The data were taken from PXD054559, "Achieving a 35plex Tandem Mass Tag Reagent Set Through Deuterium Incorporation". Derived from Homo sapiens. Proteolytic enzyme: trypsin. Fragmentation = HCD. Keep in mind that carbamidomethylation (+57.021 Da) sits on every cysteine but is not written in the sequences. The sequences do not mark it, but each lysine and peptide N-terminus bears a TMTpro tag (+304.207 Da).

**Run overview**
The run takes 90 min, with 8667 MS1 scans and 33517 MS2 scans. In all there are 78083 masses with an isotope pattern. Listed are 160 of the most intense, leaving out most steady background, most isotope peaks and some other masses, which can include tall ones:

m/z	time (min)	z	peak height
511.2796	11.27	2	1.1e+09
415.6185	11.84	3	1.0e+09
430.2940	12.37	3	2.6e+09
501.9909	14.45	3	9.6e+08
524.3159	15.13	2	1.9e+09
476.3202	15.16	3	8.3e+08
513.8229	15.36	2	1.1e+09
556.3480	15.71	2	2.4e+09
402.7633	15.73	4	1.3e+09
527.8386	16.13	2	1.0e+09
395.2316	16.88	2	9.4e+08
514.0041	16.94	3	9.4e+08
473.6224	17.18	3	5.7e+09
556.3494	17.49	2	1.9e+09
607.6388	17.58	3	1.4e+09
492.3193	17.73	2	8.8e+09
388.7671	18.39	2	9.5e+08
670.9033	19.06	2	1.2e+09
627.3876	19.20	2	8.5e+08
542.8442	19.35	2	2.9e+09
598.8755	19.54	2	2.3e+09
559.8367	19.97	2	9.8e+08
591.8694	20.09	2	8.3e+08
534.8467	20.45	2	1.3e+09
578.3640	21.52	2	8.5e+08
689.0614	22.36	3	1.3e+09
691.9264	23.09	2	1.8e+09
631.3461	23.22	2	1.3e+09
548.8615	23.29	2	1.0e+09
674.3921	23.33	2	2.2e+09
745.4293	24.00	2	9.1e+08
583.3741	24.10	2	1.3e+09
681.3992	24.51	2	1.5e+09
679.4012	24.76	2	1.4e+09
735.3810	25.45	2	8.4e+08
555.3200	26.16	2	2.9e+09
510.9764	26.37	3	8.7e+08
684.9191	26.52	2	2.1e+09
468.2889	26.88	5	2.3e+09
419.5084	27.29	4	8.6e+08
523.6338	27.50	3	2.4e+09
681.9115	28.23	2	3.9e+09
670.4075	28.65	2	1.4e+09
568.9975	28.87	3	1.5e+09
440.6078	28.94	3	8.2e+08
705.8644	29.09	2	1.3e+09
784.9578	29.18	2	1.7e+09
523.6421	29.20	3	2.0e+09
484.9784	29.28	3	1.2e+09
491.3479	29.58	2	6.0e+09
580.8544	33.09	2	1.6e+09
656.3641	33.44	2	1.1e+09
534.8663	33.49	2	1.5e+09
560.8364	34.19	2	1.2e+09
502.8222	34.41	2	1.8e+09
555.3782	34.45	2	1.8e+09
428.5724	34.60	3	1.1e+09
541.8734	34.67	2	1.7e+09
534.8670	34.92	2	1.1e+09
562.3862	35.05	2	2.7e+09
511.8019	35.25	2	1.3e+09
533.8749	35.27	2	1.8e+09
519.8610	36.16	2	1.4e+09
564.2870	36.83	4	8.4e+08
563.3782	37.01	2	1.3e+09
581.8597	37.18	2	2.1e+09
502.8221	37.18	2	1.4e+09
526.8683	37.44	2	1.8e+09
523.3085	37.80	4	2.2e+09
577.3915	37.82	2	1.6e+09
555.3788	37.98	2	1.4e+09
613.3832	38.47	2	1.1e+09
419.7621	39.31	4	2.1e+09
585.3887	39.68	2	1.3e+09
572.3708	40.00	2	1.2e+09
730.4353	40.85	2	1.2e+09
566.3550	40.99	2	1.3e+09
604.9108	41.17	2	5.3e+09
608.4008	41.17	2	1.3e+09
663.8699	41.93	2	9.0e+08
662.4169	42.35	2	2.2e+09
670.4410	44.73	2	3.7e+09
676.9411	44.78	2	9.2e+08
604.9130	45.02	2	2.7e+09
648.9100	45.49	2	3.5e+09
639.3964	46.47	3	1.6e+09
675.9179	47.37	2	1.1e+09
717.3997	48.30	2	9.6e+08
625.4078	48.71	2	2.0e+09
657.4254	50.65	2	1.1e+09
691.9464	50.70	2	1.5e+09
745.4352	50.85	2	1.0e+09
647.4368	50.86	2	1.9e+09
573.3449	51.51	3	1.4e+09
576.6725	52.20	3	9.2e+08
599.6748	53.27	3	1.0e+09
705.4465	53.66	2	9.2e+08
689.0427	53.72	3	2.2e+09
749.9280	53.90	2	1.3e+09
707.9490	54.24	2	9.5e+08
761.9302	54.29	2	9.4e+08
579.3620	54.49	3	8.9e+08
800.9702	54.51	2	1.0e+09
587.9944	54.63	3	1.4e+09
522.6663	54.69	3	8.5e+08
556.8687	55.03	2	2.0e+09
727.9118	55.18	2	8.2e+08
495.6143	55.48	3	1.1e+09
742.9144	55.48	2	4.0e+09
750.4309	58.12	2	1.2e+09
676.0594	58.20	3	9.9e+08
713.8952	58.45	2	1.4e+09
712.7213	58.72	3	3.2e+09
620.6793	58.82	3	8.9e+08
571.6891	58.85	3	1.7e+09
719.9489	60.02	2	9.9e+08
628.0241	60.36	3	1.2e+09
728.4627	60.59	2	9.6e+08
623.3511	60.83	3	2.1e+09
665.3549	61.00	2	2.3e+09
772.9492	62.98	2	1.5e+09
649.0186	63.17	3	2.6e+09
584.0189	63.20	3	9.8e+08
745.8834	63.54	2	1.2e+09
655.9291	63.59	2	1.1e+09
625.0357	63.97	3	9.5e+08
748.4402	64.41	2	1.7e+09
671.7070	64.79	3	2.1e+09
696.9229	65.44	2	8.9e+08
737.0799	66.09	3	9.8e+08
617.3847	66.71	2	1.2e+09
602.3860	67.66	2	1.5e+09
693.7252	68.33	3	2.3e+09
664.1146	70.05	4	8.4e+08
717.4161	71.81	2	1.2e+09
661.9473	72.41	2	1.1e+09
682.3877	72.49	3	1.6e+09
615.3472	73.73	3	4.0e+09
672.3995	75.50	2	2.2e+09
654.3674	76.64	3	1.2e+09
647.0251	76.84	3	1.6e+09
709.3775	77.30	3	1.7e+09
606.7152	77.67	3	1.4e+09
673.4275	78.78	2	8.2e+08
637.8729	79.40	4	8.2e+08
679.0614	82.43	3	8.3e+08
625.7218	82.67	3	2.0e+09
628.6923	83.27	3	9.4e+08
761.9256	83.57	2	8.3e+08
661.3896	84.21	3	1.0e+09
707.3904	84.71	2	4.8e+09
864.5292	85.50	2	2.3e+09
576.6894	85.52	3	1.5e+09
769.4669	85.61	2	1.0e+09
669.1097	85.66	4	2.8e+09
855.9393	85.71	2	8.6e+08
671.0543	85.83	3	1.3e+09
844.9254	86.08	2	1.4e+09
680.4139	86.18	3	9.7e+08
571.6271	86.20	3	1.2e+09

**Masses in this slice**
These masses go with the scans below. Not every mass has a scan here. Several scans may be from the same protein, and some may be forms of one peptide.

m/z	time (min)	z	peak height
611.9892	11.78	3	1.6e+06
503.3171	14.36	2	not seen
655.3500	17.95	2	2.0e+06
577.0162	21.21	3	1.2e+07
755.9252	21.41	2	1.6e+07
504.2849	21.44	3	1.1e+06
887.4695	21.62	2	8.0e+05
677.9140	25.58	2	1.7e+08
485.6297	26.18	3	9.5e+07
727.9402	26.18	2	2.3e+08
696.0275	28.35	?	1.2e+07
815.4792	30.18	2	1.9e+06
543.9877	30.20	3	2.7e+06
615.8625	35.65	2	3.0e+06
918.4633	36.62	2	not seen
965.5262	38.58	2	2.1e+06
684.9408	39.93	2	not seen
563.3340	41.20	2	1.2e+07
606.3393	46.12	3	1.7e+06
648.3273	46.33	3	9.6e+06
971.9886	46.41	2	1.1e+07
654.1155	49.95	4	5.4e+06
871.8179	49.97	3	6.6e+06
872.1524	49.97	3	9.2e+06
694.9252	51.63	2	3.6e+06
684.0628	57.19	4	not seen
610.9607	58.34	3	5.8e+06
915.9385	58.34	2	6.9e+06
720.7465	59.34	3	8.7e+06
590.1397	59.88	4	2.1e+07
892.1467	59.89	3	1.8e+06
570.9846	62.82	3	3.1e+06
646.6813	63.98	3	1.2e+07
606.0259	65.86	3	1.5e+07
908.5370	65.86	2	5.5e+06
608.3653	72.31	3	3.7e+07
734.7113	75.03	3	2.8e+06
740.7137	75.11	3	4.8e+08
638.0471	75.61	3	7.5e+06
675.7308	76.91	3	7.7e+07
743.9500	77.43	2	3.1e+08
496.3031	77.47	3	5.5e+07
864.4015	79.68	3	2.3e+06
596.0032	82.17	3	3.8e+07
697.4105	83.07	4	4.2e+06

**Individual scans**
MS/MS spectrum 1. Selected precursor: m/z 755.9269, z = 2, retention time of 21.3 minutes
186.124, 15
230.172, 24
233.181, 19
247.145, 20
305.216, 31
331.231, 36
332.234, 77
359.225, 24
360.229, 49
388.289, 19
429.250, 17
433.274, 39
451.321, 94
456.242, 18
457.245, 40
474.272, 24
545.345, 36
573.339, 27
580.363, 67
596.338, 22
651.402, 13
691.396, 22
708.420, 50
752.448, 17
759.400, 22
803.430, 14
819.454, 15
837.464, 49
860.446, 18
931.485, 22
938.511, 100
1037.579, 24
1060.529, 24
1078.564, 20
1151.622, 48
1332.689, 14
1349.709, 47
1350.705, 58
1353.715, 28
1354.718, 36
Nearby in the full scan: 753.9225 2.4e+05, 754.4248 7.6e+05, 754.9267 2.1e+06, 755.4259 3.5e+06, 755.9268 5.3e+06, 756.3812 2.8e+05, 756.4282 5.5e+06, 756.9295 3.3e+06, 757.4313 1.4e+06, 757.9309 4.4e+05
Assigned peaks: 451.321 -> y1, 580.363 -> y2, 651.402 -> y3, 752.448 -> y4, 433.274 -> b1, 596.338 -> b2, 759.400 -> b3, 860.446 -> b4, 931.485 -> b5, 1060.529 -> b6, 305.216 -> whole tag
Shortlist:
  QYYTAEK (prob. 99%)

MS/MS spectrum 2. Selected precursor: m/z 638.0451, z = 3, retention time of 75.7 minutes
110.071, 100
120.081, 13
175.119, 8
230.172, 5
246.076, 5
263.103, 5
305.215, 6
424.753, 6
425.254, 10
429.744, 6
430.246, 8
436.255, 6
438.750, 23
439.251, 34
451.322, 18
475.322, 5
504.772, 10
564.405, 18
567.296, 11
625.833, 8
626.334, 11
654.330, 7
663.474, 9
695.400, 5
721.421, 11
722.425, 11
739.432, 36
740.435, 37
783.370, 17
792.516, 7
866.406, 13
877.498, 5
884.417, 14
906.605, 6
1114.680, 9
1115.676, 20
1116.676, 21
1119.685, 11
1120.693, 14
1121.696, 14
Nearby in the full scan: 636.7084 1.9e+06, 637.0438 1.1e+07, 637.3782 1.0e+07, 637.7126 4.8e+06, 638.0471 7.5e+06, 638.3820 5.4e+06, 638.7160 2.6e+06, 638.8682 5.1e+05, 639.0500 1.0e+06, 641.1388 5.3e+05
Assigned peaks: 451.322 -> y1, 564.405 -> y2, 663.474 -> y3, 792.516 -> y4, 475.322 -> b2, 739.432 -> b4, 438.750 -> b5^2, 721.421 -> b4-18, 429.744 -> b5-18^2, 110.071 -> imm(H), 305.215 -> whole tag
Shortlist:
  IGYTHMLEVLK (prob. 99%)

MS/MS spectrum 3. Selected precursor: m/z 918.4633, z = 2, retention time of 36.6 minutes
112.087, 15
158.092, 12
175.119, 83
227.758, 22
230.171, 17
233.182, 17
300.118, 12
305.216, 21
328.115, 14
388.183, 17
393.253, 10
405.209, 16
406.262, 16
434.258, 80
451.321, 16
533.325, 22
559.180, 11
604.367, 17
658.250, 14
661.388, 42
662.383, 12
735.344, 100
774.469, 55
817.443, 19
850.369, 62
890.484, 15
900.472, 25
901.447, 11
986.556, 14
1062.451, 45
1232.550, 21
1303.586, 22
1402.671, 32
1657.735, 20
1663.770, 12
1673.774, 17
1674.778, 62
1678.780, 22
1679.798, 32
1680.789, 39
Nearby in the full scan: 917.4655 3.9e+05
Assigned peaks: 175.119 -> y1, 405.209 -> y3, 735.344 -> y6, 850.369 -> y7, 1062.451 -> y9, 1232.550 -> y11, 1303.586 -> y12, 1402.671 -> y13, 434.258 -> b1, 533.325 -> b2, 604.367 -> b3, 661.388 -> b4, 774.469 -> b5, 986.556 -> b7, 158.092 -> y1-17, 388.183 -> y3-17, 406.262 -> a1, 328.115 -> internal-PDD, 559.180 -> internal-PDDCA, 658.250 -> internal-PDDCAV, 112.087 -> imm(R-17), 305.216 -> whole tag
Shortlist:
  EVAGLPDDCAVTER (prob. 99%)

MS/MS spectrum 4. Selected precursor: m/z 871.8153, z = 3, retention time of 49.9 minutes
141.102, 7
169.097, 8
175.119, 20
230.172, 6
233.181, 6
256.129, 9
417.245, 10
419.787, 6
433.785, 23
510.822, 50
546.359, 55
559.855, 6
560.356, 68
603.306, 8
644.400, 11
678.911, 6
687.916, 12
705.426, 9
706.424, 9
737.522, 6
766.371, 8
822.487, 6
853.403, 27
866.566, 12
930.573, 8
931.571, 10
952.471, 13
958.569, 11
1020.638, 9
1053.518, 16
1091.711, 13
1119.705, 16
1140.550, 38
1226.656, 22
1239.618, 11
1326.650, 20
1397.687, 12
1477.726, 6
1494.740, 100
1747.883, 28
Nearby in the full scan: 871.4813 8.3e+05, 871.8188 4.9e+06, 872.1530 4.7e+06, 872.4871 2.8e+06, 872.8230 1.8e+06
Assigned peaks: 175.119 -> y1, 417.245 -> y3, 603.306 -> y5, 766.371 -> y6, 853.403 -> y7, 952.471 -> y8, 1053.518 -> y9, 1140.550 -> y10, 1239.618 -> y11, 1326.650 -> y12, 1397.687 -> y13, 1494.740 -> y14, 1747.883 -> y17, 737.522 -> b1, 866.566 -> b2, 433.785 -> b2^2, 1020.638 -> b4, 510.822 -> b4^2, 1119.705 -> b5, 560.356 -> b5^2, 644.400 -> b7^2, 687.916 -> b8^2, 1477.726 -> y14-17, 678.911 -> b8-18^2, 822.487 -> b11-18^2, 1091.711 -> a5, 141.102 -> internal-PA-28, 169.097 -> internal-PA, 256.129 -> internal-PAS
Shortlist:
  KEPGVPASVSTVSYGELER (prob. 99%)

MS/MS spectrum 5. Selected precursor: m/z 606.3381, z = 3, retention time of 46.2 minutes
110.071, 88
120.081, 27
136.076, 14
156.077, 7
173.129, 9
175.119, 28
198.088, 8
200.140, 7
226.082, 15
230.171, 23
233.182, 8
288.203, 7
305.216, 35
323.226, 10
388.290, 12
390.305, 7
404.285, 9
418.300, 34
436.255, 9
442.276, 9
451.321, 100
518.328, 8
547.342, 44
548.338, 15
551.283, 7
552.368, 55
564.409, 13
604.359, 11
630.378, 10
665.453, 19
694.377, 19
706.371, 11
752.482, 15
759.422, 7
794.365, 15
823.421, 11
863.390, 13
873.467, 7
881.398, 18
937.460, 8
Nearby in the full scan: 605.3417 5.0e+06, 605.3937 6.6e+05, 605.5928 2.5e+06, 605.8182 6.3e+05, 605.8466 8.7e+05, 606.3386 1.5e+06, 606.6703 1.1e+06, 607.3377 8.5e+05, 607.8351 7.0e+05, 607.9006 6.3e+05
Assigned peaks: 451.321 -> y1, 552.368 -> y2, 665.453 -> y3, 752.482 -> y4, 418.300 -> b1, 547.342 -> b2, 694.377 -> b3, 823.421 -> b4, 937.460 -> b5, 630.378 -> b3-64, 759.422 -> b4-64, 873.467 -> b5-64, 390.305 -> a1, 305.216 -> whole tag
Shortlist:
  LEM[Oxidation]ENQSLTK (prob. 99%)

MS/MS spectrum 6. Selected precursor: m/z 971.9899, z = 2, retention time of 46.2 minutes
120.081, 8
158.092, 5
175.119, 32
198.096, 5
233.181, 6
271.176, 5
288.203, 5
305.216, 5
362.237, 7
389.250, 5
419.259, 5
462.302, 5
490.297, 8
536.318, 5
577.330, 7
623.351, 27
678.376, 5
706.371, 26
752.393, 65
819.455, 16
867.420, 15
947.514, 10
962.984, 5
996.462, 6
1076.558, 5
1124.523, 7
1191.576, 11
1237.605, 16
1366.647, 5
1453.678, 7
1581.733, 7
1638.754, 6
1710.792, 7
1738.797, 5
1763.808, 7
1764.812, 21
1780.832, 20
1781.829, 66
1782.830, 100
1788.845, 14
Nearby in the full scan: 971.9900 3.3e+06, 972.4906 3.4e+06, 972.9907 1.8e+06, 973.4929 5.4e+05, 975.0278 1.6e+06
Assigned peaks: 175.119 -> y1, 288.203 -> y2, 389.250 -> y3, 536.318 -> y4, 623.351 -> y5, 752.393 -> y6, 867.420 -> y7, 996.462 -> y8, 1124.523 -> y9, 1237.605 -> y10, 1366.647 -> y11, 1453.678 -> y12, 1581.733 -> y14, 362.237 -> b1, 419.259 -> b2, 490.297 -> b3, 577.330 -> b4, 706.371 -> b5, 819.455 -> b6, 947.514 -> b7, 1076.558 -> b8, 1191.576 -> b9, 158.092 -> y1-17, 271.176 -> y2-17, 1638.754 -> b13-17, 462.302 -> a3, 678.376 -> a5, 962.984 -> precursor-18^2, 120.081 -> imm(F), 305.216 -> whole tag
Shortlist:
  GGASELQEDESFTLR (prob. 99%)

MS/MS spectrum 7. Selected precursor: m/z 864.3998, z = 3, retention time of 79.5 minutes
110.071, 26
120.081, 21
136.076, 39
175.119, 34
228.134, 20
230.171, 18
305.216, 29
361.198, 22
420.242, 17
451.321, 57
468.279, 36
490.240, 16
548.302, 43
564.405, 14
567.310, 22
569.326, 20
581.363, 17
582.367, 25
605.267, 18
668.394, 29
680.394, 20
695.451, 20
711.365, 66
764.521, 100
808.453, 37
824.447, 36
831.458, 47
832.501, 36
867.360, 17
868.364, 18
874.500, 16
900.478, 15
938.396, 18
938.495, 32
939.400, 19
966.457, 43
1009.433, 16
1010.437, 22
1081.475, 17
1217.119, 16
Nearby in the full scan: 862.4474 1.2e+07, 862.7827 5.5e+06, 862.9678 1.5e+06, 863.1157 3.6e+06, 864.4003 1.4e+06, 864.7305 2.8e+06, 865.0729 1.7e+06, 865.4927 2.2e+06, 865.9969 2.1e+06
Assigned peaks: 175.119 -> y1, 361.198 -> y2, 490.240 -> y3, 605.267 -> y4, 867.360 -> y6, 938.396 -> y7, 1009.433 -> y8, 548.302 -> b2, 711.365 -> b3, 824.447 -> b4, 938.495 -> b5, 120.081 -> imm(F), 136.076 -> imm(Y), 305.216 -> whole tag, 868.364 -> y6 isotope, 939.400 -> y7 isotope
Shortlist:
  QDYINLDESEAAAFDDEWR (prob. 98%)

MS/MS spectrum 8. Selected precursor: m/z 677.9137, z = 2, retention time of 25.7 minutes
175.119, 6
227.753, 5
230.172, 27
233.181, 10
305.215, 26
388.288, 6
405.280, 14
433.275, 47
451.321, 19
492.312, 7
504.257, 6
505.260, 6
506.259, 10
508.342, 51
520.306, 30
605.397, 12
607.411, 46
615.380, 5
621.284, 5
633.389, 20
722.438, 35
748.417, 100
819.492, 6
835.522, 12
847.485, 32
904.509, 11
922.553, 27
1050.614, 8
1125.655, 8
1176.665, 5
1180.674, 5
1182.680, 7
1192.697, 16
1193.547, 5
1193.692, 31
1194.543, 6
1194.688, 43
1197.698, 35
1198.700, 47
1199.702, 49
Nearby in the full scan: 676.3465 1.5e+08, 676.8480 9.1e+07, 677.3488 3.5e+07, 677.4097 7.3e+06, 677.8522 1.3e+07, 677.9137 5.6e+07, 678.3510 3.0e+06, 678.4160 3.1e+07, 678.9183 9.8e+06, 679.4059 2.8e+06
Assigned peaks: 451.321 -> y1, 508.342 -> y2, 607.411 -> y3, 722.438 -> y4, 835.522 -> y5, 922.553 -> y6, 433.275 -> b1, 520.306 -> b2, 633.389 -> b3, 748.417 -> b4, 847.485 -> b5, 904.509 -> b6, 615.380 -> b3-18, 405.280 -> a1, 492.312 -> a2, 605.397 -> a3, 819.492 -> a5, 305.215 -> whole tag
Shortlist:
  QSIDVGK (prob. 99%)

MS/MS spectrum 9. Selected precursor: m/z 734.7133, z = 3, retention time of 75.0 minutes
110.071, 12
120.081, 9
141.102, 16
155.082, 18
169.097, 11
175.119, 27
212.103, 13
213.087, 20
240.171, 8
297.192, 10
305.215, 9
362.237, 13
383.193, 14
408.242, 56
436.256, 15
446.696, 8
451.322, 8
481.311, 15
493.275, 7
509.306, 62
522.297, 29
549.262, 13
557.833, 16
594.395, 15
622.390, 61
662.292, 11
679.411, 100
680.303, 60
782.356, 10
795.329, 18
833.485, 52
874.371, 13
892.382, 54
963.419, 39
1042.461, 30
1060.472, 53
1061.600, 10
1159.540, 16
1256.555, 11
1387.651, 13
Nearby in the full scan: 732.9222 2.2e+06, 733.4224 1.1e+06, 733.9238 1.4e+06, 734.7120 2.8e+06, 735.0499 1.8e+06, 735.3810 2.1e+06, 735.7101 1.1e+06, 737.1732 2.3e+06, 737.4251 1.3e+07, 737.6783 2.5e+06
Assigned peaks: 175.119 -> y1, 549.262 -> y5, 680.303 -> y6, 795.329 -> y7, 892.382 -> y8, 446.696 -> y8^2, 963.419 -> y9, 1060.472 -> y10, 1159.540 -> y11, 1256.555 -> y12, 362.237 -> b1, 509.306 -> b2, 622.390 -> b3, 679.411 -> b4, 833.485 -> b6, 662.292 -> y6-18, 874.371 -> y8-18, 1042.461 -> y10-18, 782.356 -> y16-17^2, 481.311 -> a2, 594.395 -> a3, 141.102 -> internal-PA-28, 155.082 -> internal-GP, 169.097 -> internal-PA, 212.103 -> internal-GPG, 213.087 -> internal-PD, 120.081 -> imm(F), 305.215 -> whole tag
Shortlist:
  GFIGPGID[Dehydrated]VPAPDMSTGER (prob. 90%)

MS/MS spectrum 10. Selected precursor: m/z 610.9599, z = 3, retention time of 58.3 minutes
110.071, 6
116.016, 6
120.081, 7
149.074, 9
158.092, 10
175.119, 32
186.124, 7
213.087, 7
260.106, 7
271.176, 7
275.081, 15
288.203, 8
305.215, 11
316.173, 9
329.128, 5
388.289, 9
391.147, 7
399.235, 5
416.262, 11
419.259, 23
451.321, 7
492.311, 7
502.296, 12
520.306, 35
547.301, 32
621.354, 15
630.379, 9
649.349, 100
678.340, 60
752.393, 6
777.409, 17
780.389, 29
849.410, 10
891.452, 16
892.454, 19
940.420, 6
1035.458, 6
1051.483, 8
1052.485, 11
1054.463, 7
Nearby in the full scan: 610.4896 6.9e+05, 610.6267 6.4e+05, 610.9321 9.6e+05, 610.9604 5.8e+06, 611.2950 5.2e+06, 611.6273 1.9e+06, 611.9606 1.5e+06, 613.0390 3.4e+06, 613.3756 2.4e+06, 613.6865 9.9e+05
Assigned peaks: 175.119 -> y1, 288.203 -> y2, 416.262 -> y3, 547.301 -> y4, 678.340 -> y5, 777.409 -> y6, 891.452 -> y7, 1051.483 -> y8, 419.259 -> b1, 520.306 -> b2, 649.349 -> b3, 780.389 -> b4, 940.420 -> b5, 1054.463 -> b6, 158.092 -> y1-17, 271.176 -> y2-17, 399.235 -> y3-17, 502.296 -> b2-18, 492.311 -> a2, 621.354 -> a3, 752.393 -> a4, 260.106 -> internal-MQ, 275.081 -> internal-CN, 391.147 -> internal-MMQ, 305.215 -> whole tag
Shortlist:
  NTEMCNVMMQLR (prob. 99%)

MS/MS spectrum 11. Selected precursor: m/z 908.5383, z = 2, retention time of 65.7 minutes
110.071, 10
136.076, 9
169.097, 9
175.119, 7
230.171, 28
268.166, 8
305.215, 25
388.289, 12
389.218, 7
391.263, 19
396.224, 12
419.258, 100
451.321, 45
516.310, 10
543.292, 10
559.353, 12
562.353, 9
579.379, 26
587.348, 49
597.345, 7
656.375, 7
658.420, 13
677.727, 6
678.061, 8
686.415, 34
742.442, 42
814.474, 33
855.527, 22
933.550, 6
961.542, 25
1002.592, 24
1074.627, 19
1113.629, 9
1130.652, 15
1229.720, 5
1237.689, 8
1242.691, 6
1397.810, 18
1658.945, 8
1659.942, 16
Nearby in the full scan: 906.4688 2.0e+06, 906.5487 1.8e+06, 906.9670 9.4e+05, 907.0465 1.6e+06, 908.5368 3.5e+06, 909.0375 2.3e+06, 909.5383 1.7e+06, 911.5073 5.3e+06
Assigned peaks: 451.321 -> y1, 579.379 -> y2, 742.442 -> y3, 855.527 -> y4, 1002.592 -> y5, 1130.652 -> y6, 1229.720 -> y7, 1397.810 -> y9, 419.258 -> b1, 516.310 -> b2, 587.348 -> b3, 686.415 -> b4, 814.474 -> b5, 961.542 -> b6, 1074.627 -> b7, 1237.689 -> b8, 562.353 -> y2-17, 1113.629 -> y6-17, 391.263 -> a1, 559.353 -> a3, 658.420 -> a4, 933.550 -> a6, 169.097 -> internal-PA, 268.166 -> internal-PAV, 389.218 -> internal-QFL, 396.224 -> internal-PAVQ, 543.292 -> internal-PAVQF, 656.375 -> internal-PAVQFL, 136.076 -> imm(Y), 305.215 -> whole tag
Shortlist:
  NPAVQFLYQK (prob. 99%)

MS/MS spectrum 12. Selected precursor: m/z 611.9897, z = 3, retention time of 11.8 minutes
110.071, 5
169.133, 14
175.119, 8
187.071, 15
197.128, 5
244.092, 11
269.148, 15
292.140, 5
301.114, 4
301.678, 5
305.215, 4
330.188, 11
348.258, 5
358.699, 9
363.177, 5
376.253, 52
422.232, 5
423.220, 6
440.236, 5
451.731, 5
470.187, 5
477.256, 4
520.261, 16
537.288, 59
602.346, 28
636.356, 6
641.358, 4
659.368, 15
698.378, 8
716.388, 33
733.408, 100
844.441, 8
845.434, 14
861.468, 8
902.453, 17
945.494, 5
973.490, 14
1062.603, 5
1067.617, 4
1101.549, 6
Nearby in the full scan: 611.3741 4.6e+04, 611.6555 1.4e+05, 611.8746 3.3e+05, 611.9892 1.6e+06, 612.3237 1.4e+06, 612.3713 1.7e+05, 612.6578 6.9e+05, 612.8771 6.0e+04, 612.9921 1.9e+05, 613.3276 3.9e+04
Assigned peaks: 175.119 -> y1, 440.236 -> y4, 537.288 -> y5, 269.148 -> y5^2, 636.356 -> y6, 733.408 -> y7, 861.468 -> y8, 376.253 -> b1, 602.346 -> b3, 659.368 -> b4, 716.388 -> b5, 845.434 -> b6, 902.453 -> b7, 973.490 -> b8, 1101.549 -> b9, 520.261 -> y5-17, 358.699 -> y7-17^2, 844.441 -> y8-17, 641.358 -> b4-18, 698.378 -> b5-18, 348.258 -> a1, 945.494 -> a8, 169.133 -> internal-PV-28, 187.071 -> internal-EG, 197.128 -> internal-PV, 244.092 -> internal-EGG, 292.140 -> internal-PGH, 301.114 -> internal-GGEG, 363.177 -> internal-PGHA, 470.187 -> internal-PEGGE, 110.071 -> imm(H), 305.215 -> whole tag
Shortlist:
  APEGGEGAQPVPGHAR (prob. 99%)

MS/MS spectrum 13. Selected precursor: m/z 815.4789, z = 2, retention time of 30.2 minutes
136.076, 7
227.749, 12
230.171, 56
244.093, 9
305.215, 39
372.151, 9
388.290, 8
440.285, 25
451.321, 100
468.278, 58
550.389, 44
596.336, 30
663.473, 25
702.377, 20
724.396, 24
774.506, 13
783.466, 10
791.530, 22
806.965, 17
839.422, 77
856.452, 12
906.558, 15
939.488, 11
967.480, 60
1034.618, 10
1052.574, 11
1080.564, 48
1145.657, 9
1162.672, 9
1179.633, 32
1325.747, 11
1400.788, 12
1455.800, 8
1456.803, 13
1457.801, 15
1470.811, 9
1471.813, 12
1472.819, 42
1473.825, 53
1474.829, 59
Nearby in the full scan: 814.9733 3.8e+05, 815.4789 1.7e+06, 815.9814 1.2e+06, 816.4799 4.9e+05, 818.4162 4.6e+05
Assigned peaks: 451.321 -> y1, 550.389 -> y2, 663.473 -> y3, 791.530 -> y4, 906.558 -> y5, 1034.618 -> y6, 1162.672 -> y7, 468.278 -> b1, 596.336 -> b2, 724.396 -> b3, 839.422 -> b4, 967.480 -> b5, 1080.564 -> b6, 1179.633 -> b7, 774.506 -> y4-17, 1145.657 -> y7-17, 440.285 -> a1, 939.488 -> a5, 1052.574 -> a6, 806.965 -> precursor-17^2, 244.093 -> internal-QD, 372.151 -> internal-QQD, 136.076 -> imm(Y), 305.215 -> whole tag
Shortlist:
  YQQDQIVK (prob. 90%)
  YQQDQLVK (prob. 10%)

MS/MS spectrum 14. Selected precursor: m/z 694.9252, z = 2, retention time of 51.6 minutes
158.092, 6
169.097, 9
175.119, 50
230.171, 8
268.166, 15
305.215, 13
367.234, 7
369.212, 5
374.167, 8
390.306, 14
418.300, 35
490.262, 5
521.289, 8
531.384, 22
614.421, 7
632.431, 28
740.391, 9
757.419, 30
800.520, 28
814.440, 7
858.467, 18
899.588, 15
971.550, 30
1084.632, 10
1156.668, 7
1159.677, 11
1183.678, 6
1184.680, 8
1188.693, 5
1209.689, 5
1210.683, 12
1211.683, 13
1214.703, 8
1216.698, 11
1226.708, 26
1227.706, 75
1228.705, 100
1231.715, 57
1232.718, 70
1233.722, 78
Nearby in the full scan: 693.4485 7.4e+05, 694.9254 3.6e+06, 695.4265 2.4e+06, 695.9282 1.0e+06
Assigned peaks: 175.119 -> y1, 490.262 -> y4, 757.419 -> y7, 858.467 -> y8, 971.550 -> y9, 418.300 -> b1, 531.384 -> b2, 632.431 -> b3, 800.520 -> b5, 899.588 -> b6, 158.092 -> y1-17, 374.167 -> y3-17, 740.391 -> y7-17, 614.421 -> b3-18, 390.306 -> a1, 268.166 -> internal-PAV, 367.234 -> internal-PAVV, 369.212 -> internal-TPAV, 305.215 -> whole tag
Shortlist:
  LITPAVVSER (prob. 99%)

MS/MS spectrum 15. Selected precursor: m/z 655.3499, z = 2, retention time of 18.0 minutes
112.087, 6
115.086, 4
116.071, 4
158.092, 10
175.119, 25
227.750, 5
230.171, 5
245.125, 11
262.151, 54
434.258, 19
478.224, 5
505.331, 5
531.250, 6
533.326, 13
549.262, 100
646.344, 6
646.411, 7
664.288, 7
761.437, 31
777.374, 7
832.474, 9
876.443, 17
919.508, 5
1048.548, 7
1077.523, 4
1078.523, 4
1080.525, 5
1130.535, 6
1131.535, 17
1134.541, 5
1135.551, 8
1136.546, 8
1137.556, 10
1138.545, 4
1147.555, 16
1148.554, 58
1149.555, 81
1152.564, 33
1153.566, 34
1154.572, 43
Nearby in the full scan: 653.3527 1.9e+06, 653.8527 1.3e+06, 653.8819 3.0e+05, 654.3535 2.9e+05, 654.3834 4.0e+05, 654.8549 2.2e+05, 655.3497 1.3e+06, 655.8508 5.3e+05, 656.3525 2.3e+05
Assigned peaks: 175.119 -> y1, 262.151 -> y2, 478.224 -> y4, 549.262 -> y5, 664.288 -> y6, 777.374 -> y7, 876.443 -> y8, 434.258 -> b1, 533.326 -> b2, 646.411 -> b3, 761.437 -> b4, 832.474 -> b5, 919.508 -> b6, 1048.548 -> b7, 158.092 -> y1-17, 245.125 -> y2-17, 531.250 -> y5-18, 505.331 -> a2, 646.344 -> precursor-18^2, 112.087 -> imm(R-17)
Shortlist:
  EVLDASESR (prob. 99%)

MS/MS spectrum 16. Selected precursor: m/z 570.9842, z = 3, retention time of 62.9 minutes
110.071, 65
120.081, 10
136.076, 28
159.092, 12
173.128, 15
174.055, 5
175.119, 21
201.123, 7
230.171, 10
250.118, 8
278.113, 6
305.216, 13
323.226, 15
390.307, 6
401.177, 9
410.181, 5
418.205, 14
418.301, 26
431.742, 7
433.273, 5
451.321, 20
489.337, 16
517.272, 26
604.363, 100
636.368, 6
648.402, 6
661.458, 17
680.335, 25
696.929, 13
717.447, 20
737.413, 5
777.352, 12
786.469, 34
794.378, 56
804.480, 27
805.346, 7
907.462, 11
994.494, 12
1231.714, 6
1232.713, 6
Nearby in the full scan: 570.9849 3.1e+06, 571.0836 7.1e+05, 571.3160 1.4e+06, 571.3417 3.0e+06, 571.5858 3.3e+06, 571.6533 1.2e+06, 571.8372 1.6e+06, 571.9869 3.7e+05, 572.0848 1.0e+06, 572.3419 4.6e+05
Assigned peaks: 175.119 -> y1, 418.205 -> y3, 517.272 -> y4, 680.335 -> y5, 794.378 -> y6, 907.462 -> y7, 994.494 -> y8, 418.301 -> b1, 489.337 -> b2, 604.363 -> b3, 717.447 -> b4, 804.480 -> b5, 401.177 -> y3-17, 777.352 -> y6-17, 786.469 -> b5-18, 390.307 -> a1, 173.128 -> internal-IS-28, 201.123 -> internal-IS, 250.118 -> internal-NY-28, 278.113 -> internal-NY, 136.076 -> imm(Y), 305.216 -> whole tag
Shortlist:
  LADISINYVNER (prob. 99%)

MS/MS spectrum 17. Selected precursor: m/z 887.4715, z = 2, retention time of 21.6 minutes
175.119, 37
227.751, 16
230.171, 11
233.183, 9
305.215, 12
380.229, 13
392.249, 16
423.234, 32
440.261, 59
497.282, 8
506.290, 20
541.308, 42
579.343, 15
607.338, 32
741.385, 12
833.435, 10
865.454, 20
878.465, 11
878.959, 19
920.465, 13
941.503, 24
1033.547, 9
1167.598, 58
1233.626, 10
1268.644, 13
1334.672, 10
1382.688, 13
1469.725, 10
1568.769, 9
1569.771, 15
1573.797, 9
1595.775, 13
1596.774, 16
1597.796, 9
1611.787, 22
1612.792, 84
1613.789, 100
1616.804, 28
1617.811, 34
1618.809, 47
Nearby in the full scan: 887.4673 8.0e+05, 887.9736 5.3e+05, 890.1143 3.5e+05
Assigned peaks: 175.119 -> y1, 440.261 -> y4, 541.308 -> y5, 741.385 -> y7, 941.503 -> y9, 1167.598 -> y11, 1268.644 -> y12, 1382.688 -> y13, 392.249 -> b1, 506.290 -> b2, 607.338 -> b3, 833.435 -> b5, 920.465 -> b6, 1033.547 -> b7, 1233.626 -> b9, 1334.672 -> b10, 423.234 -> y4-17, 579.343 -> a3, 878.465 -> precursor-18^2, 878.959 -> precursor-17^2, 305.215 -> whole tag
Shortlist:
  SNTPESIAETPPAR (prob. 99%)

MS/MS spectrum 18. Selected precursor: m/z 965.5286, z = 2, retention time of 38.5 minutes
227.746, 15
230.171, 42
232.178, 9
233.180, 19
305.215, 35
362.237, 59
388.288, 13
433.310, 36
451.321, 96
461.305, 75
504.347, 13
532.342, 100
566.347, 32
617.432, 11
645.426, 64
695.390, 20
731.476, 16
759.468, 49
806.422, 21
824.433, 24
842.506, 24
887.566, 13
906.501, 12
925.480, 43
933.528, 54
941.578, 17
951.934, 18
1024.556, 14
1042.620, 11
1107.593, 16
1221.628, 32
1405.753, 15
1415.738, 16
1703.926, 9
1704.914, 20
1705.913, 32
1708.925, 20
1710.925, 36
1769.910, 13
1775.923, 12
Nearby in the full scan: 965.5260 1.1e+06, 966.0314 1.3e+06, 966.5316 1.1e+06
Assigned peaks: 451.321 -> y1, 566.347 -> y2, 695.390 -> y3, 824.433 -> y4, 925.480 -> y5, 1024.556 -> y6, 362.237 -> b1, 461.305 -> b2, 532.342 -> b3, 645.426 -> b4, 759.468 -> b5, 906.501 -> b6, 806.422 -> y4-18, 1107.593 -> y7-64, 1221.628 -> y8-64, 1405.753 -> y10-64, 842.506 -> b6-64, 941.578 -> b7-64, 1042.620 -> b8-64, 1415.738 -> b11-64, 433.310 -> a2, 504.347 -> a3, 617.432 -> a4, 731.476 -> a5, 933.528 -> precursor-64^2, 305.215 -> whole tag
Shortlist:
  GVAINM[Oxidation]VTEEDK (prob. 99%)

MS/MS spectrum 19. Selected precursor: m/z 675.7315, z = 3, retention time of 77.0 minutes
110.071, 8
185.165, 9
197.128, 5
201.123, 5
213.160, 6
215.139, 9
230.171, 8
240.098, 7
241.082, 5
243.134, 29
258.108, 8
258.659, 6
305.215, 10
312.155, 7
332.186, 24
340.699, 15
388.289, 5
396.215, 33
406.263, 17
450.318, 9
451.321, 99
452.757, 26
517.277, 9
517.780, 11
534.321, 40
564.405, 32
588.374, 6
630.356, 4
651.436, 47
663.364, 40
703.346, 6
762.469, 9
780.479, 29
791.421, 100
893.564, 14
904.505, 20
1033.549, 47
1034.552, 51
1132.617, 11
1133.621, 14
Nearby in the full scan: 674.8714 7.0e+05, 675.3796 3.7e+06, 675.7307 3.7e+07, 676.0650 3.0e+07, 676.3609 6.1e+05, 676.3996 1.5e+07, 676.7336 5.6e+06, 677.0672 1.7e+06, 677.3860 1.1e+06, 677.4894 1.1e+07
Assigned peaks: 451.321 -> y1, 564.405 -> y2, 651.436 -> y3, 780.479 -> y4, 893.564 -> y5, 406.263 -> b1, 534.321 -> b2, 663.364 -> b3, 791.421 -> b4, 904.505 -> b5, 1033.549 -> b6, 1132.617 -> b7, 762.469 -> y4-18, 185.165 -> internal-VL-28, 201.123 -> internal-SL, 213.160 -> internal-VL, 215.139 -> internal-LE-28, 240.098 -> internal-QE-18, 243.134 -> internal-LE, 258.108 -> internal-QE, 305.215 -> whole tag, 1034.552 -> b6 isotope, 1133.621 -> b7 isotope
Shortlist:
  TQEQLEVLESLK (prob. 99%)

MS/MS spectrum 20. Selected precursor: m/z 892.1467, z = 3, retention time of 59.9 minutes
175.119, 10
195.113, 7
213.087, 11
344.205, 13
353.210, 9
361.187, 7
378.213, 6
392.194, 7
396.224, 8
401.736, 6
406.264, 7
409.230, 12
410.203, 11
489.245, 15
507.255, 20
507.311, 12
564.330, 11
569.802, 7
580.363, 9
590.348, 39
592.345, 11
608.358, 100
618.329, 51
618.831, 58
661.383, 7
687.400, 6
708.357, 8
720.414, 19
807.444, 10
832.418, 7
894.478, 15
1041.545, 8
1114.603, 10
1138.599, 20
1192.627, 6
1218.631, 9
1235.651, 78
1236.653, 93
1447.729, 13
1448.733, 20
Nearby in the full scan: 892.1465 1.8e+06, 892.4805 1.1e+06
Assigned peaks: 175.119 -> y1, 409.230 -> y3, 720.414 -> y6, 807.444 -> y7, 894.478 -> y8, 1041.545 -> y9, 1138.599 -> y10, 569.802 -> y10^2, 1235.651 -> y11, 618.329 -> y11^2, 1447.729 -> y13, 406.264 -> b1, 507.311 -> b2, 608.358 -> b3, 1114.603 -> b8, 1218.631 -> y11-17, 590.348 -> b3-18, 687.400 -> b4-18, 580.363 -> a3, 195.113 -> internal-PP, 213.087 -> internal-PD, 410.203 -> internal-PPSQ, 507.255 -> internal-PPPSQ, 618.831 -> y11^2 isotope, 1236.653 -> y11 isotope, 1448.733 -> y13 isotope
Shortlist:
  TTTPPPSQIPDPPFSSPITPHR (prob. 99%)

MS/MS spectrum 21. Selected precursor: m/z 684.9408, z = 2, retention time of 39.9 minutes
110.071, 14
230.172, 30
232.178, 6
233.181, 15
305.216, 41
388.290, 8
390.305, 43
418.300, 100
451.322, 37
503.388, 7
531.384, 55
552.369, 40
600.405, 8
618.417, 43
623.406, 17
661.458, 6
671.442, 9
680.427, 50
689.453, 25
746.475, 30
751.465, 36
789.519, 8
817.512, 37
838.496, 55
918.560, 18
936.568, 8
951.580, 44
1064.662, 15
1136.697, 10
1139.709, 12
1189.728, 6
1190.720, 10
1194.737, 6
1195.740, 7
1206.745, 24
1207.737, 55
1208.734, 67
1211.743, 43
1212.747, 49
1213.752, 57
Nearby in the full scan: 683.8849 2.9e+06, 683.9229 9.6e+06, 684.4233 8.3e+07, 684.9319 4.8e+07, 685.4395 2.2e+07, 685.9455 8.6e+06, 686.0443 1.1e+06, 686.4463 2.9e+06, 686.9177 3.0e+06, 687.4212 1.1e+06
Assigned peaks: 451.322 -> y1, 552.369 -> y2, 623.406 -> y3, 680.427 -> y4, 751.465 -> y5, 838.496 -> y6, 951.580 -> y7, 418.300 -> b1, 531.384 -> b2, 618.417 -> b3, 689.453 -> b4, 746.475 -> b5, 817.512 -> b6, 918.560 -> b7, 600.405 -> b3-18, 671.442 -> b4-18, 390.305 -> a1, 503.388 -> a2, 661.458 -> a4, 789.519 -> a6, 305.216 -> whole tag
Shortlist:
  LLSAGATK (prob. 99%)

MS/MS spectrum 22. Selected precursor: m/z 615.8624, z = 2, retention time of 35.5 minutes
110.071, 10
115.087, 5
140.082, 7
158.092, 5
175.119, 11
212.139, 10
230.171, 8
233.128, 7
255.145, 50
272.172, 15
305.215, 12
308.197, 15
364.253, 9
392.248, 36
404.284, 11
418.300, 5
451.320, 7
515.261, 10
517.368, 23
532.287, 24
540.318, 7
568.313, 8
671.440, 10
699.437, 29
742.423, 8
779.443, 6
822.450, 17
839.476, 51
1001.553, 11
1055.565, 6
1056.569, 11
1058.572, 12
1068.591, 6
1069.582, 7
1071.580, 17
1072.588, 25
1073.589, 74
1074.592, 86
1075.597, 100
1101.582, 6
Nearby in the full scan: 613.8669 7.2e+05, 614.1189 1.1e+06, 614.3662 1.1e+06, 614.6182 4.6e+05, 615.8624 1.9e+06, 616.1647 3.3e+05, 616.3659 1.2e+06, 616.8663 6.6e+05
Assigned peaks: 175.119 -> y1, 272.172 -> y2, 532.287 -> y4, 742.423 -> y6, 839.476 -> y7, 392.248 -> b1, 699.437 -> b4, 158.092 -> y1-17, 255.145 -> y2-17, 515.261 -> y4-17, 822.450 -> y7-17, 364.253 -> a1, 671.440 -> a4, 308.197 -> internal-PPI, 568.313 -> internal-PPIPY, 305.215 -> whole tag
Shortlist:
  SPPIPYPR (prob. 98%)

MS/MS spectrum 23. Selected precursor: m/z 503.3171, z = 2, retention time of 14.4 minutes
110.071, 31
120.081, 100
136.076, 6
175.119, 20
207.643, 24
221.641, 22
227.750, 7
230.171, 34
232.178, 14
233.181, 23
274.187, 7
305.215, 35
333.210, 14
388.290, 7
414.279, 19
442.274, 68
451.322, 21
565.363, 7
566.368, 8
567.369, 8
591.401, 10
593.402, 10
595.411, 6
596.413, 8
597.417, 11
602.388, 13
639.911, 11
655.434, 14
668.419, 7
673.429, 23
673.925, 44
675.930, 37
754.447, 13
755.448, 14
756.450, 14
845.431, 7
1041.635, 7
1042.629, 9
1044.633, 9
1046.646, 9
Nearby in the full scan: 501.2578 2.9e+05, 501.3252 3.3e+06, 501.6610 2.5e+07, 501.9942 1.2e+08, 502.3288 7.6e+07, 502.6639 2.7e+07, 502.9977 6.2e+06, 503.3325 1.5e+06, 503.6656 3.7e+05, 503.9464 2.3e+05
Assigned peaks: -
Shortlist: no peptide assigned

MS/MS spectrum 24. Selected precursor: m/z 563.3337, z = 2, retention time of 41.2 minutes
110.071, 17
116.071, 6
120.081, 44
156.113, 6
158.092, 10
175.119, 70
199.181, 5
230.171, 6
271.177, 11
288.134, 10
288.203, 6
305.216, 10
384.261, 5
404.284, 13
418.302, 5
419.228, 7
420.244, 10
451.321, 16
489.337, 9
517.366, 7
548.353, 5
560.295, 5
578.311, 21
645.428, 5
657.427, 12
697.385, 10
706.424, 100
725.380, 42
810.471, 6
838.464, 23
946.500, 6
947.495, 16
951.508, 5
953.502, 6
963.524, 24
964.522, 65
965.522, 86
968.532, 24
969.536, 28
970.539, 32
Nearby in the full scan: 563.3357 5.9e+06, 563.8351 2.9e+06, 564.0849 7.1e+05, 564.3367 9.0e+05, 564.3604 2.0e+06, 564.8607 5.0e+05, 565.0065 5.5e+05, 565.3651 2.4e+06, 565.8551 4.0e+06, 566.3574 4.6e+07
Assigned peaks: 175.119 -> y1, 288.203 -> y2, 548.353 -> y4, 706.424 -> y6, 420.244 -> b1, 578.311 -> b3, 725.380 -> b4, 838.464 -> b5, 158.092 -> y1-17, 271.177 -> y2-17, 384.261 -> y3-17, 560.295 -> b3-18, 697.385 -> a4, 810.471 -> a5, 419.228 -> internal-GTFL, 120.081 -> imm(F), 305.216 -> whole tag
Shortlist:
  DGTFLIR (prob. 50%)
  DGTFLLR (prob. 50%)

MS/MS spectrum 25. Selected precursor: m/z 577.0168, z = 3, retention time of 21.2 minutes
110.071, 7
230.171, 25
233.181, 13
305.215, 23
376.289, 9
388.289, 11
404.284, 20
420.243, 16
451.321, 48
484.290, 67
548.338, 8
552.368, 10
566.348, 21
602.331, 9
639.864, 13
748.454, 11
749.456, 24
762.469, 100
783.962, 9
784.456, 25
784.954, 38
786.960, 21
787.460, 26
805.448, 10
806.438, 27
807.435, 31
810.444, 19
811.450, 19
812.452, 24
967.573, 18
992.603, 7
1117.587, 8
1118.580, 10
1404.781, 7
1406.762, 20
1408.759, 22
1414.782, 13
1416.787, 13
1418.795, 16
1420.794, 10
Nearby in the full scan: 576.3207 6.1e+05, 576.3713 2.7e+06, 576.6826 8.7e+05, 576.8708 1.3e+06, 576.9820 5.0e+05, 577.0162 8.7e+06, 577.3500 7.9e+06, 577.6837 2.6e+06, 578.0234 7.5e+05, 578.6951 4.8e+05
Assigned peaks: 451.321 -> y1, 566.348 -> y2, 762.469 -> y4, 420.243 -> b1, 967.573 -> b3, 484.290 -> b3^2, 639.864 -> b6^2, 548.338 -> y2-18, 305.215 -> whole tag
Shortlist:
  DKDPVN[Deamidated]K (prob. 95%)

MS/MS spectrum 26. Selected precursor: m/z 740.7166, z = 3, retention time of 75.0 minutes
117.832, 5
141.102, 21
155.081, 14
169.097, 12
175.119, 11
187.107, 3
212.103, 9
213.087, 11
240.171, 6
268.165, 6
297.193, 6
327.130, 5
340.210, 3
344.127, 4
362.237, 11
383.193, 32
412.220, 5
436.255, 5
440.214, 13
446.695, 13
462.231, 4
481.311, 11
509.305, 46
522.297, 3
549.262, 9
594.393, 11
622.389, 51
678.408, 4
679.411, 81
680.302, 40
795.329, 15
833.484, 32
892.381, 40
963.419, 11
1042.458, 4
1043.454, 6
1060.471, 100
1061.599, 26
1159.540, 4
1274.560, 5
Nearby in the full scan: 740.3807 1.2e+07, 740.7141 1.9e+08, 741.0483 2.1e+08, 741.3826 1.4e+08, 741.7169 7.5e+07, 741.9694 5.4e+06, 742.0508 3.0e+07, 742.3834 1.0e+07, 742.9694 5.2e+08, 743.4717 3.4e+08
Relative to scan 9, this peptide measures about 18.01 Da heavier. The peaks in common include scan 9's y5, y6, y7, y8, y8^2, y9, y10 and y11. Shifted by that mass: scan 9's y12 to 1274.560.
Assigned peaks: 175.119 -> y1, 462.231 -> y4, 549.262 -> y5, 680.302 -> y6, 795.329 -> y7, 892.381 -> y8, 446.695 -> y8^2, 963.419 -> y9, 1060.471 -> y10, 1159.540 -> y11, 1274.560 -> y12, 362.237 -> b1, 509.305 -> b2, 622.389 -> b3, 679.411 -> b4, 833.484 -> b6, 1061.599 -> b8, 1042.458 -> y10-18, 1043.454 -> y10-17, 481.311 -> a2, 594.393 -> a3, 141.102 -> internal-PA-28, 155.081 -> internal-GP, 169.097 -> internal-PA, 212.103 -> internal-GPG, 213.087 -> internal-PD, 268.165 -> internal-IGP, 344.127 -> internal-PDM, 383.193 -> internal-PGID
Shortlist:
  GFIGPGIDVPAPDMSTGER (prob. 99%)

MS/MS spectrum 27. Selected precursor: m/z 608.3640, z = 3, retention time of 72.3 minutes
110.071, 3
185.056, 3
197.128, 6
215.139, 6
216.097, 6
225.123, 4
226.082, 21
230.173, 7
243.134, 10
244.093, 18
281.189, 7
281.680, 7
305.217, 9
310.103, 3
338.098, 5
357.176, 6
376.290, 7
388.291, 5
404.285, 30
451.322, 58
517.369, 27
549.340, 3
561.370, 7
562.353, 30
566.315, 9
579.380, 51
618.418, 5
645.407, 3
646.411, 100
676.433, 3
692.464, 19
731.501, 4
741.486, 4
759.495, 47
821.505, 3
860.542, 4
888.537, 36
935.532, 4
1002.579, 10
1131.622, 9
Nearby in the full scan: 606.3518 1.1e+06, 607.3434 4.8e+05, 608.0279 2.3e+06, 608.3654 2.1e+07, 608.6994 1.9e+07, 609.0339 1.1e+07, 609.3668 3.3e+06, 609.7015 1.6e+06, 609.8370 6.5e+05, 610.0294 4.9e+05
Assigned peaks: 451.322 -> y1, 579.380 -> y2, 692.464 -> y3, 821.505 -> y4, 404.285 -> b1, 517.369 -> b2, 646.411 -> b3, 759.495 -> b4, 888.537 -> b5, 1002.579 -> b6, 1131.622 -> b7, 561.370 -> y2-18, 562.353 -> y2-17, 281.680 -> y2-17^2, 741.486 -> b4-18, 376.290 -> a1, 618.418 -> a3, 731.501 -> a4, 860.542 -> a5, 215.139 -> internal-LE-28, 216.097 -> internal-EN-28, 225.123 -> internal-LE-18, 226.082 -> internal-EN-18, 243.134 -> internal-LE, 244.093 -> internal-EN, 357.176 -> internal-LEN, 305.217 -> whole tag
Shortlist:
  VLELENELQK (prob. 99%)

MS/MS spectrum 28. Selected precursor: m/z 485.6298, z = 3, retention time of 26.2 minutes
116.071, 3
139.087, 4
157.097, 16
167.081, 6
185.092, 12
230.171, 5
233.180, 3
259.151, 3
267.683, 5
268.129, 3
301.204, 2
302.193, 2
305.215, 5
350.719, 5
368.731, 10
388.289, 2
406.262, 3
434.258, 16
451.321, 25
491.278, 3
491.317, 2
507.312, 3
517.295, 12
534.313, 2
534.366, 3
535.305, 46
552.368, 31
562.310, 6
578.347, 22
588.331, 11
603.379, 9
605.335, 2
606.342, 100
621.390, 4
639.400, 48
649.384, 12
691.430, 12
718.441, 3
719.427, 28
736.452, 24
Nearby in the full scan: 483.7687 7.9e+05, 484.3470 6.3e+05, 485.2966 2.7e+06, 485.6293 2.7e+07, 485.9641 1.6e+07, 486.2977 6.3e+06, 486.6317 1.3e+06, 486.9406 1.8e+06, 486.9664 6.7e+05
Assigned peaks: 451.321 -> y1, 552.368 -> y2, 639.400 -> y3, 736.452 -> y4, 368.731 -> y4^2, 434.258 -> b1, 535.305 -> b2, 606.342 -> b3, 719.427 -> b4, 267.683 -> y2-18^2, 621.390 -> y3-18, 718.441 -> y4-18, 517.295 -> b2-18, 588.331 -> b3-18, 406.262 -> a1, 507.312 -> a2, 578.347 -> a3, 691.430 -> a4, 157.097 -> internal-PS-28, 167.081 -> internal-PS-18, 185.092 -> internal-PS, 305.215 -> whole tag
Shortlist:
  ETALPSTK (prob. 99%)

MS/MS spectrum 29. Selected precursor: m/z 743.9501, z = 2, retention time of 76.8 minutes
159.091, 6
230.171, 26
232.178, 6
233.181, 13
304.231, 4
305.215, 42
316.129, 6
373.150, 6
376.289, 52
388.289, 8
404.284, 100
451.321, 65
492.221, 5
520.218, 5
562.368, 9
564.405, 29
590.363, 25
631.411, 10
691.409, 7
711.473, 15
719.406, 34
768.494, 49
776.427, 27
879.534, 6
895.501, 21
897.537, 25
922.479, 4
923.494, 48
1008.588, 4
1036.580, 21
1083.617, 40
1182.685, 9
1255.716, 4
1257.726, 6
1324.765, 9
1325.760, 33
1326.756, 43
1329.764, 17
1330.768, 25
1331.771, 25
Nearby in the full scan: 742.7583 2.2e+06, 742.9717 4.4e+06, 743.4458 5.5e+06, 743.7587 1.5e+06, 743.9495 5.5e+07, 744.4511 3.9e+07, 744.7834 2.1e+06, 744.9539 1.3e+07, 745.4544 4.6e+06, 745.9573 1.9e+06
Assigned peaks: 451.321 -> y1, 564.405 -> y2, 711.473 -> y3, 768.494 -> y4, 897.537 -> y5, 1083.617 -> y6, 404.284 -> b1, 590.363 -> b2, 719.406 -> b3, 776.427 -> b4, 923.494 -> b5, 1036.580 -> b6, 879.534 -> y5-18, 376.289 -> a1, 562.368 -> a2, 691.409 -> a3, 895.501 -> a5, 1008.588 -> a6, 316.129 -> internal-WE, 373.150 -> internal-WEG, 520.218 -> internal-WEGF, 159.091 -> imm(W), 305.215 -> whole tag
Shortlist:
  VWEGFIK (prob. 99%)

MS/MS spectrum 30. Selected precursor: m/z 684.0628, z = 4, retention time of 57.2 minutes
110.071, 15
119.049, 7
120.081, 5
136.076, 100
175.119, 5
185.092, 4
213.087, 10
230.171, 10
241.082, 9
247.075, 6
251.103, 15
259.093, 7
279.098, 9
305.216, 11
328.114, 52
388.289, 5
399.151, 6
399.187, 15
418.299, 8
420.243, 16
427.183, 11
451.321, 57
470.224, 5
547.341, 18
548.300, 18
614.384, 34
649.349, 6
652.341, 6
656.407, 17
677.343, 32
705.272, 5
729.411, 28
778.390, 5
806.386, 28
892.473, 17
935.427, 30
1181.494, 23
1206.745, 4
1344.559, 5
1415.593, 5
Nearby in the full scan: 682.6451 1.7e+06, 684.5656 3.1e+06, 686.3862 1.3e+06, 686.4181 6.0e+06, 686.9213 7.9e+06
Assigned peaks: 451.321 -> y1, 614.384 -> y2, 729.411 -> y3, 892.473 -> y4, 420.243 -> b1, 548.300 -> b2, 677.343 -> b3, 806.386 -> b4, 935.427 -> b5, 1181.494 -> b7, 1344.559 -> b8, 1415.593 -> b9, 649.349 -> a3, 778.390 -> a4, 185.092 -> internal-PD-28, 213.087 -> internal-PD, 241.082 -> internal-EE-18, 247.075 -> internal-MD, 251.103 -> internal-DY-28, 259.093 -> internal-EE, 279.098 -> internal-DY, 328.114 -> internal-PDD, 399.151 -> internal-APDD, 427.183 -> internal-PDDV, 705.272 -> internal-PDDVYD, 136.076 -> imm(Y), 305.216 -> whole tag
Shortlist:
  DQEEEMDYAPDDVYDYK (prob. 99%)

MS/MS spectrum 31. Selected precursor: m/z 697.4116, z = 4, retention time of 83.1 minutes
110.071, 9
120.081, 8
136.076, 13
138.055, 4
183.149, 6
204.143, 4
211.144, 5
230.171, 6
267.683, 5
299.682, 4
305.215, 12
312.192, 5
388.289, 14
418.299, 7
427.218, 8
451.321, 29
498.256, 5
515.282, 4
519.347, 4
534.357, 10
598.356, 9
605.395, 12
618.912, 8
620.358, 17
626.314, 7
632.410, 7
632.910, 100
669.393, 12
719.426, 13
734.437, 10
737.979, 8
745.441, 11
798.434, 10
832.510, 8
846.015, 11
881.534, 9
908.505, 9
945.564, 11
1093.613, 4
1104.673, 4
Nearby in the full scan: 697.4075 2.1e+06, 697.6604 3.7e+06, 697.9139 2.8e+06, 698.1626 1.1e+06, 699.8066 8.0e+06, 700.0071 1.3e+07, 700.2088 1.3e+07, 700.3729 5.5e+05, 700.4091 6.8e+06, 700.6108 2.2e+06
Assigned peaks: 451.321 -> y1, 598.356 -> y2, 299.682 -> y2^2, 669.393 -> y3, 798.434 -> y4, 418.299 -> b1, 620.358 -> b3, 719.426 -> b4, 832.510 -> b5, 632.910 -> b6^2, 737.979 -> b8^2, 846.015 -> b10^2, 881.534 -> b11^2, 945.564 -> b12^2, 534.357 -> y2-64, 267.683 -> y2-64^2, 605.395 -> y3-64, 734.437 -> y4-64, 183.149 -> internal-PL-28, 211.144 -> internal-PL, 312.192 -> internal-PLT, 427.218 -> internal-PLTD, 498.256 -> internal-PLTDA, 626.314 -> internal-PLTDAQ, 305.215 -> whole tag
Shortlist:
  LSDVLKPLTDAQVEAM[Oxidation]K (prob. 99%)

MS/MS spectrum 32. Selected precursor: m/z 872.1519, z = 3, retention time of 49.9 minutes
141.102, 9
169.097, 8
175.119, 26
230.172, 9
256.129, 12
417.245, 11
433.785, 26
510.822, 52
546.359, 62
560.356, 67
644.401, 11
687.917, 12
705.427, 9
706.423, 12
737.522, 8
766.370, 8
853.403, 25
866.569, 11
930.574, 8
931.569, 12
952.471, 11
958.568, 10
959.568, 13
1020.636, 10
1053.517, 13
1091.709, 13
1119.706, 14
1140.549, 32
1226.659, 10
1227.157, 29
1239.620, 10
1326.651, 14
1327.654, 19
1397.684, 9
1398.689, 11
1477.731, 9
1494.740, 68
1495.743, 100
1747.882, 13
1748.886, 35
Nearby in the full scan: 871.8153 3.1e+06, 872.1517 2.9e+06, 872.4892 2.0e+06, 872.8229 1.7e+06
Assigned peaks: 175.119 -> y1, 417.245 -> y3, 766.370 -> y6, 853.403 -> y7, 952.471 -> y8, 1053.517 -> y9, 1140.549 -> y10, 1239.620 -> y11, 1326.651 -> y12, 1397.684 -> y13, 1494.740 -> y14, 1747.882 -> y17, 737.522 -> b1, 866.569 -> b2, 433.785 -> b2^2, 1020.636 -> b4, 510.822 -> b4^2, 1119.706 -> b5, 560.356 -> b5^2, 644.401 -> b7^2, 687.917 -> b8^2, 1477.731 -> y14-17, 1091.709 -> a5, 141.102 -> internal-PA-28, 169.097 -> internal-PA, 256.129 -> internal-PAS, 1327.654 -> y12 isotope, 1398.689 -> y13 isotope, 1495.743 -> y14 isotope, 1748.886 -> y17 isotope
Shortlist:
  KEPGVPASVSTVSYGELER at M+1 (prob. 99%)

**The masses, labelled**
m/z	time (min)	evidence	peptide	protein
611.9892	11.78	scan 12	APEGGEGAQPVPGHAR	BCOR
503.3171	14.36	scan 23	unassigned	-
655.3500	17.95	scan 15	EVLDASESR	CROCC
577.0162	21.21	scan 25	DKDPVN[Deamidated]K	RPS25
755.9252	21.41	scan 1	QYYTAEK	SMARCAD1
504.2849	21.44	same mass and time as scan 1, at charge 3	QYYTAEK	SMARCAD1
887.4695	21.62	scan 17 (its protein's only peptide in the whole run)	SNTPESIAETPPAR	IRS2 (rests on one peptide)
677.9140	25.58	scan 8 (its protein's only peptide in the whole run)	QSIDVGK	FDX1 (rests on one peptide)
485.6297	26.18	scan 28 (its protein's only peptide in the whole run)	ETALPSTK	FIP1L1 (rests on one peptide)
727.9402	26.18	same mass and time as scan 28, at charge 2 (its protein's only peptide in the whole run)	ETALPSTK	FIP1L1 (rests on one peptide)
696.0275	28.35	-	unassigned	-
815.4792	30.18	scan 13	YQQDQIVK	PIK3R2 (or a close relative)
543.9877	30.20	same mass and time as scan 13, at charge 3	YQQDQIVK	PIK3R2 (or a close relative)
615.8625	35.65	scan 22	SPPIPYPR	BCOR
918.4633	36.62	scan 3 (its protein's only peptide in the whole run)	EVAGLPDDCAVTER	MVK (rests on one peptide)
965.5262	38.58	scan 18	GVAINM[Oxidation]VTEEDK	EIF4A1
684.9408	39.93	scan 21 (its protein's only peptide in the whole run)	LLSAGATK	PRPS2 (rests on one peptide)
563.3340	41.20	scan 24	DGTFLIR (I or L uncertain)	PIK3R2 (or a close relative)
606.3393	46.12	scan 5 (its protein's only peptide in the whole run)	LEM[Oxidation]ENQSLTK	CCDC88A (rests on one peptide)
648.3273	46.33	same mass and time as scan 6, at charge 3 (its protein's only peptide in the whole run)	GGASELQEDESFTLR	LLGL2 (rests on one peptide)
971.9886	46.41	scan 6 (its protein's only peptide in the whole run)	GGASELQEDESFTLR	LLGL2 (rests on one peptide)
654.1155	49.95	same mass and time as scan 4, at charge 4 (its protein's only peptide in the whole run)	KEPGVPASVSTVSYGELER	MYH14 (rests on one peptide)
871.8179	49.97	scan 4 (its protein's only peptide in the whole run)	KEPGVPASVSTVSYGELER	MYH14 (rests on one peptide)
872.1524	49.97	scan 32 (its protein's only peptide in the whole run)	KEPGVPASVSTVSYGELER at M+1	MYH14 (rests on one peptide)
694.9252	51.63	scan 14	LITPAVVSER	RPS25
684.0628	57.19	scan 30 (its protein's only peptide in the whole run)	DQEEEMDYAPDDVYDYK	PAF1 (rests on one peptide)
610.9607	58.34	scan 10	NTEMCNVMMQLR	SMARCAD1
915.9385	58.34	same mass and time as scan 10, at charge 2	NTEMCNVMMQLR	SMARCAD1
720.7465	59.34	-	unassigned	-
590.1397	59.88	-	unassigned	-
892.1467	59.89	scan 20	TTTPPPSQIPDPPFSSPITPHR	NBEAL1
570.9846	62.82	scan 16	LADISINYVNER	LTN1
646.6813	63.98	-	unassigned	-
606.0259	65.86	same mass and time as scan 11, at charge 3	NPAVQFLYQK	LTN1
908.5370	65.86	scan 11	NPAVQFLYQK	LTN1
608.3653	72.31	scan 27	VLELENELQK	HIP1
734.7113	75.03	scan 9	GFIGPGID[Dehydrated]VPAPDMSTGER	GLUD1
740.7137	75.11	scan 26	GFIGPGIDVPAPDMSTGER	GLUD1
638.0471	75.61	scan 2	IGYTHMLEVLK	NBEAL1
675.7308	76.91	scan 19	TQEQLEVLESLK	HIP1
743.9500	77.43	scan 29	VWEGFIK	SYMPK
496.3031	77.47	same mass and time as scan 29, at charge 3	VWEGFIK	SYMPK
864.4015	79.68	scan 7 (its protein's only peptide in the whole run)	QDYINLDESEAAAFDDEWR	MLF2 (rests on one peptide)
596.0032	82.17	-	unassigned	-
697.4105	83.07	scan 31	LSDVLKPLTDAQVEAM[Oxidation]K	SYMPK

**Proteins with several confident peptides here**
- Scans 1 and 10: 2 peptides of SWI/SNF-related matrix-associated actin-dependent regulator of chromatin subfamily A containing DEAD/H box 1 (SMARCAD1, Q9H4L7). These scans cover residues 768-779 and 790-796 of its 1026 residues.
- Scans 2 and 20: 2 peptides of Neurobeachin-like protein 1 (NBEAL1, Q6ZS30). These scans cover residues 401-411 and 719-740 of its 2694 residues.
- Scans 11 and 16: 2 peptides of E3 ubiquitin-protein ligase listerin (LTN1, O94822). These scans cover residues 597-608 and 656-665 of its 1766 residues.
- Scans 12 and 22: 2 peptides of BCL-6 corepressor (BCOR, Q6W2J9). These scans cover residues 396-411 and 648-655 of its 1755 residues.
- Scans 13 and 24: 2 peptides of Phosphatidylinositol 3-kinase regulatory subunit beta (PIK3R2, O00459). These scans cover residues 428-435 and 641-647 of its 728 residues. Each could also come from a close relative.
- Scans 14 and 25: 2 peptides of Small ribosomal subunit protein eS25 (RPS25, P62851). These scans cover residues 19-25 and 67-76 of its 125 residues.
- Scans 19 and 27: 2 peptides of Huntingtin-interacting protein 1 (HIP1, O00291). These scans cover residues 528-539 and 987-996 of its 1037 residues.
- Scans 29 and 31: 2 peptides of Symplekin (SYMPK, Q92797). These scans cover residues 546-562 and 1034-1040 of its 1274 residues.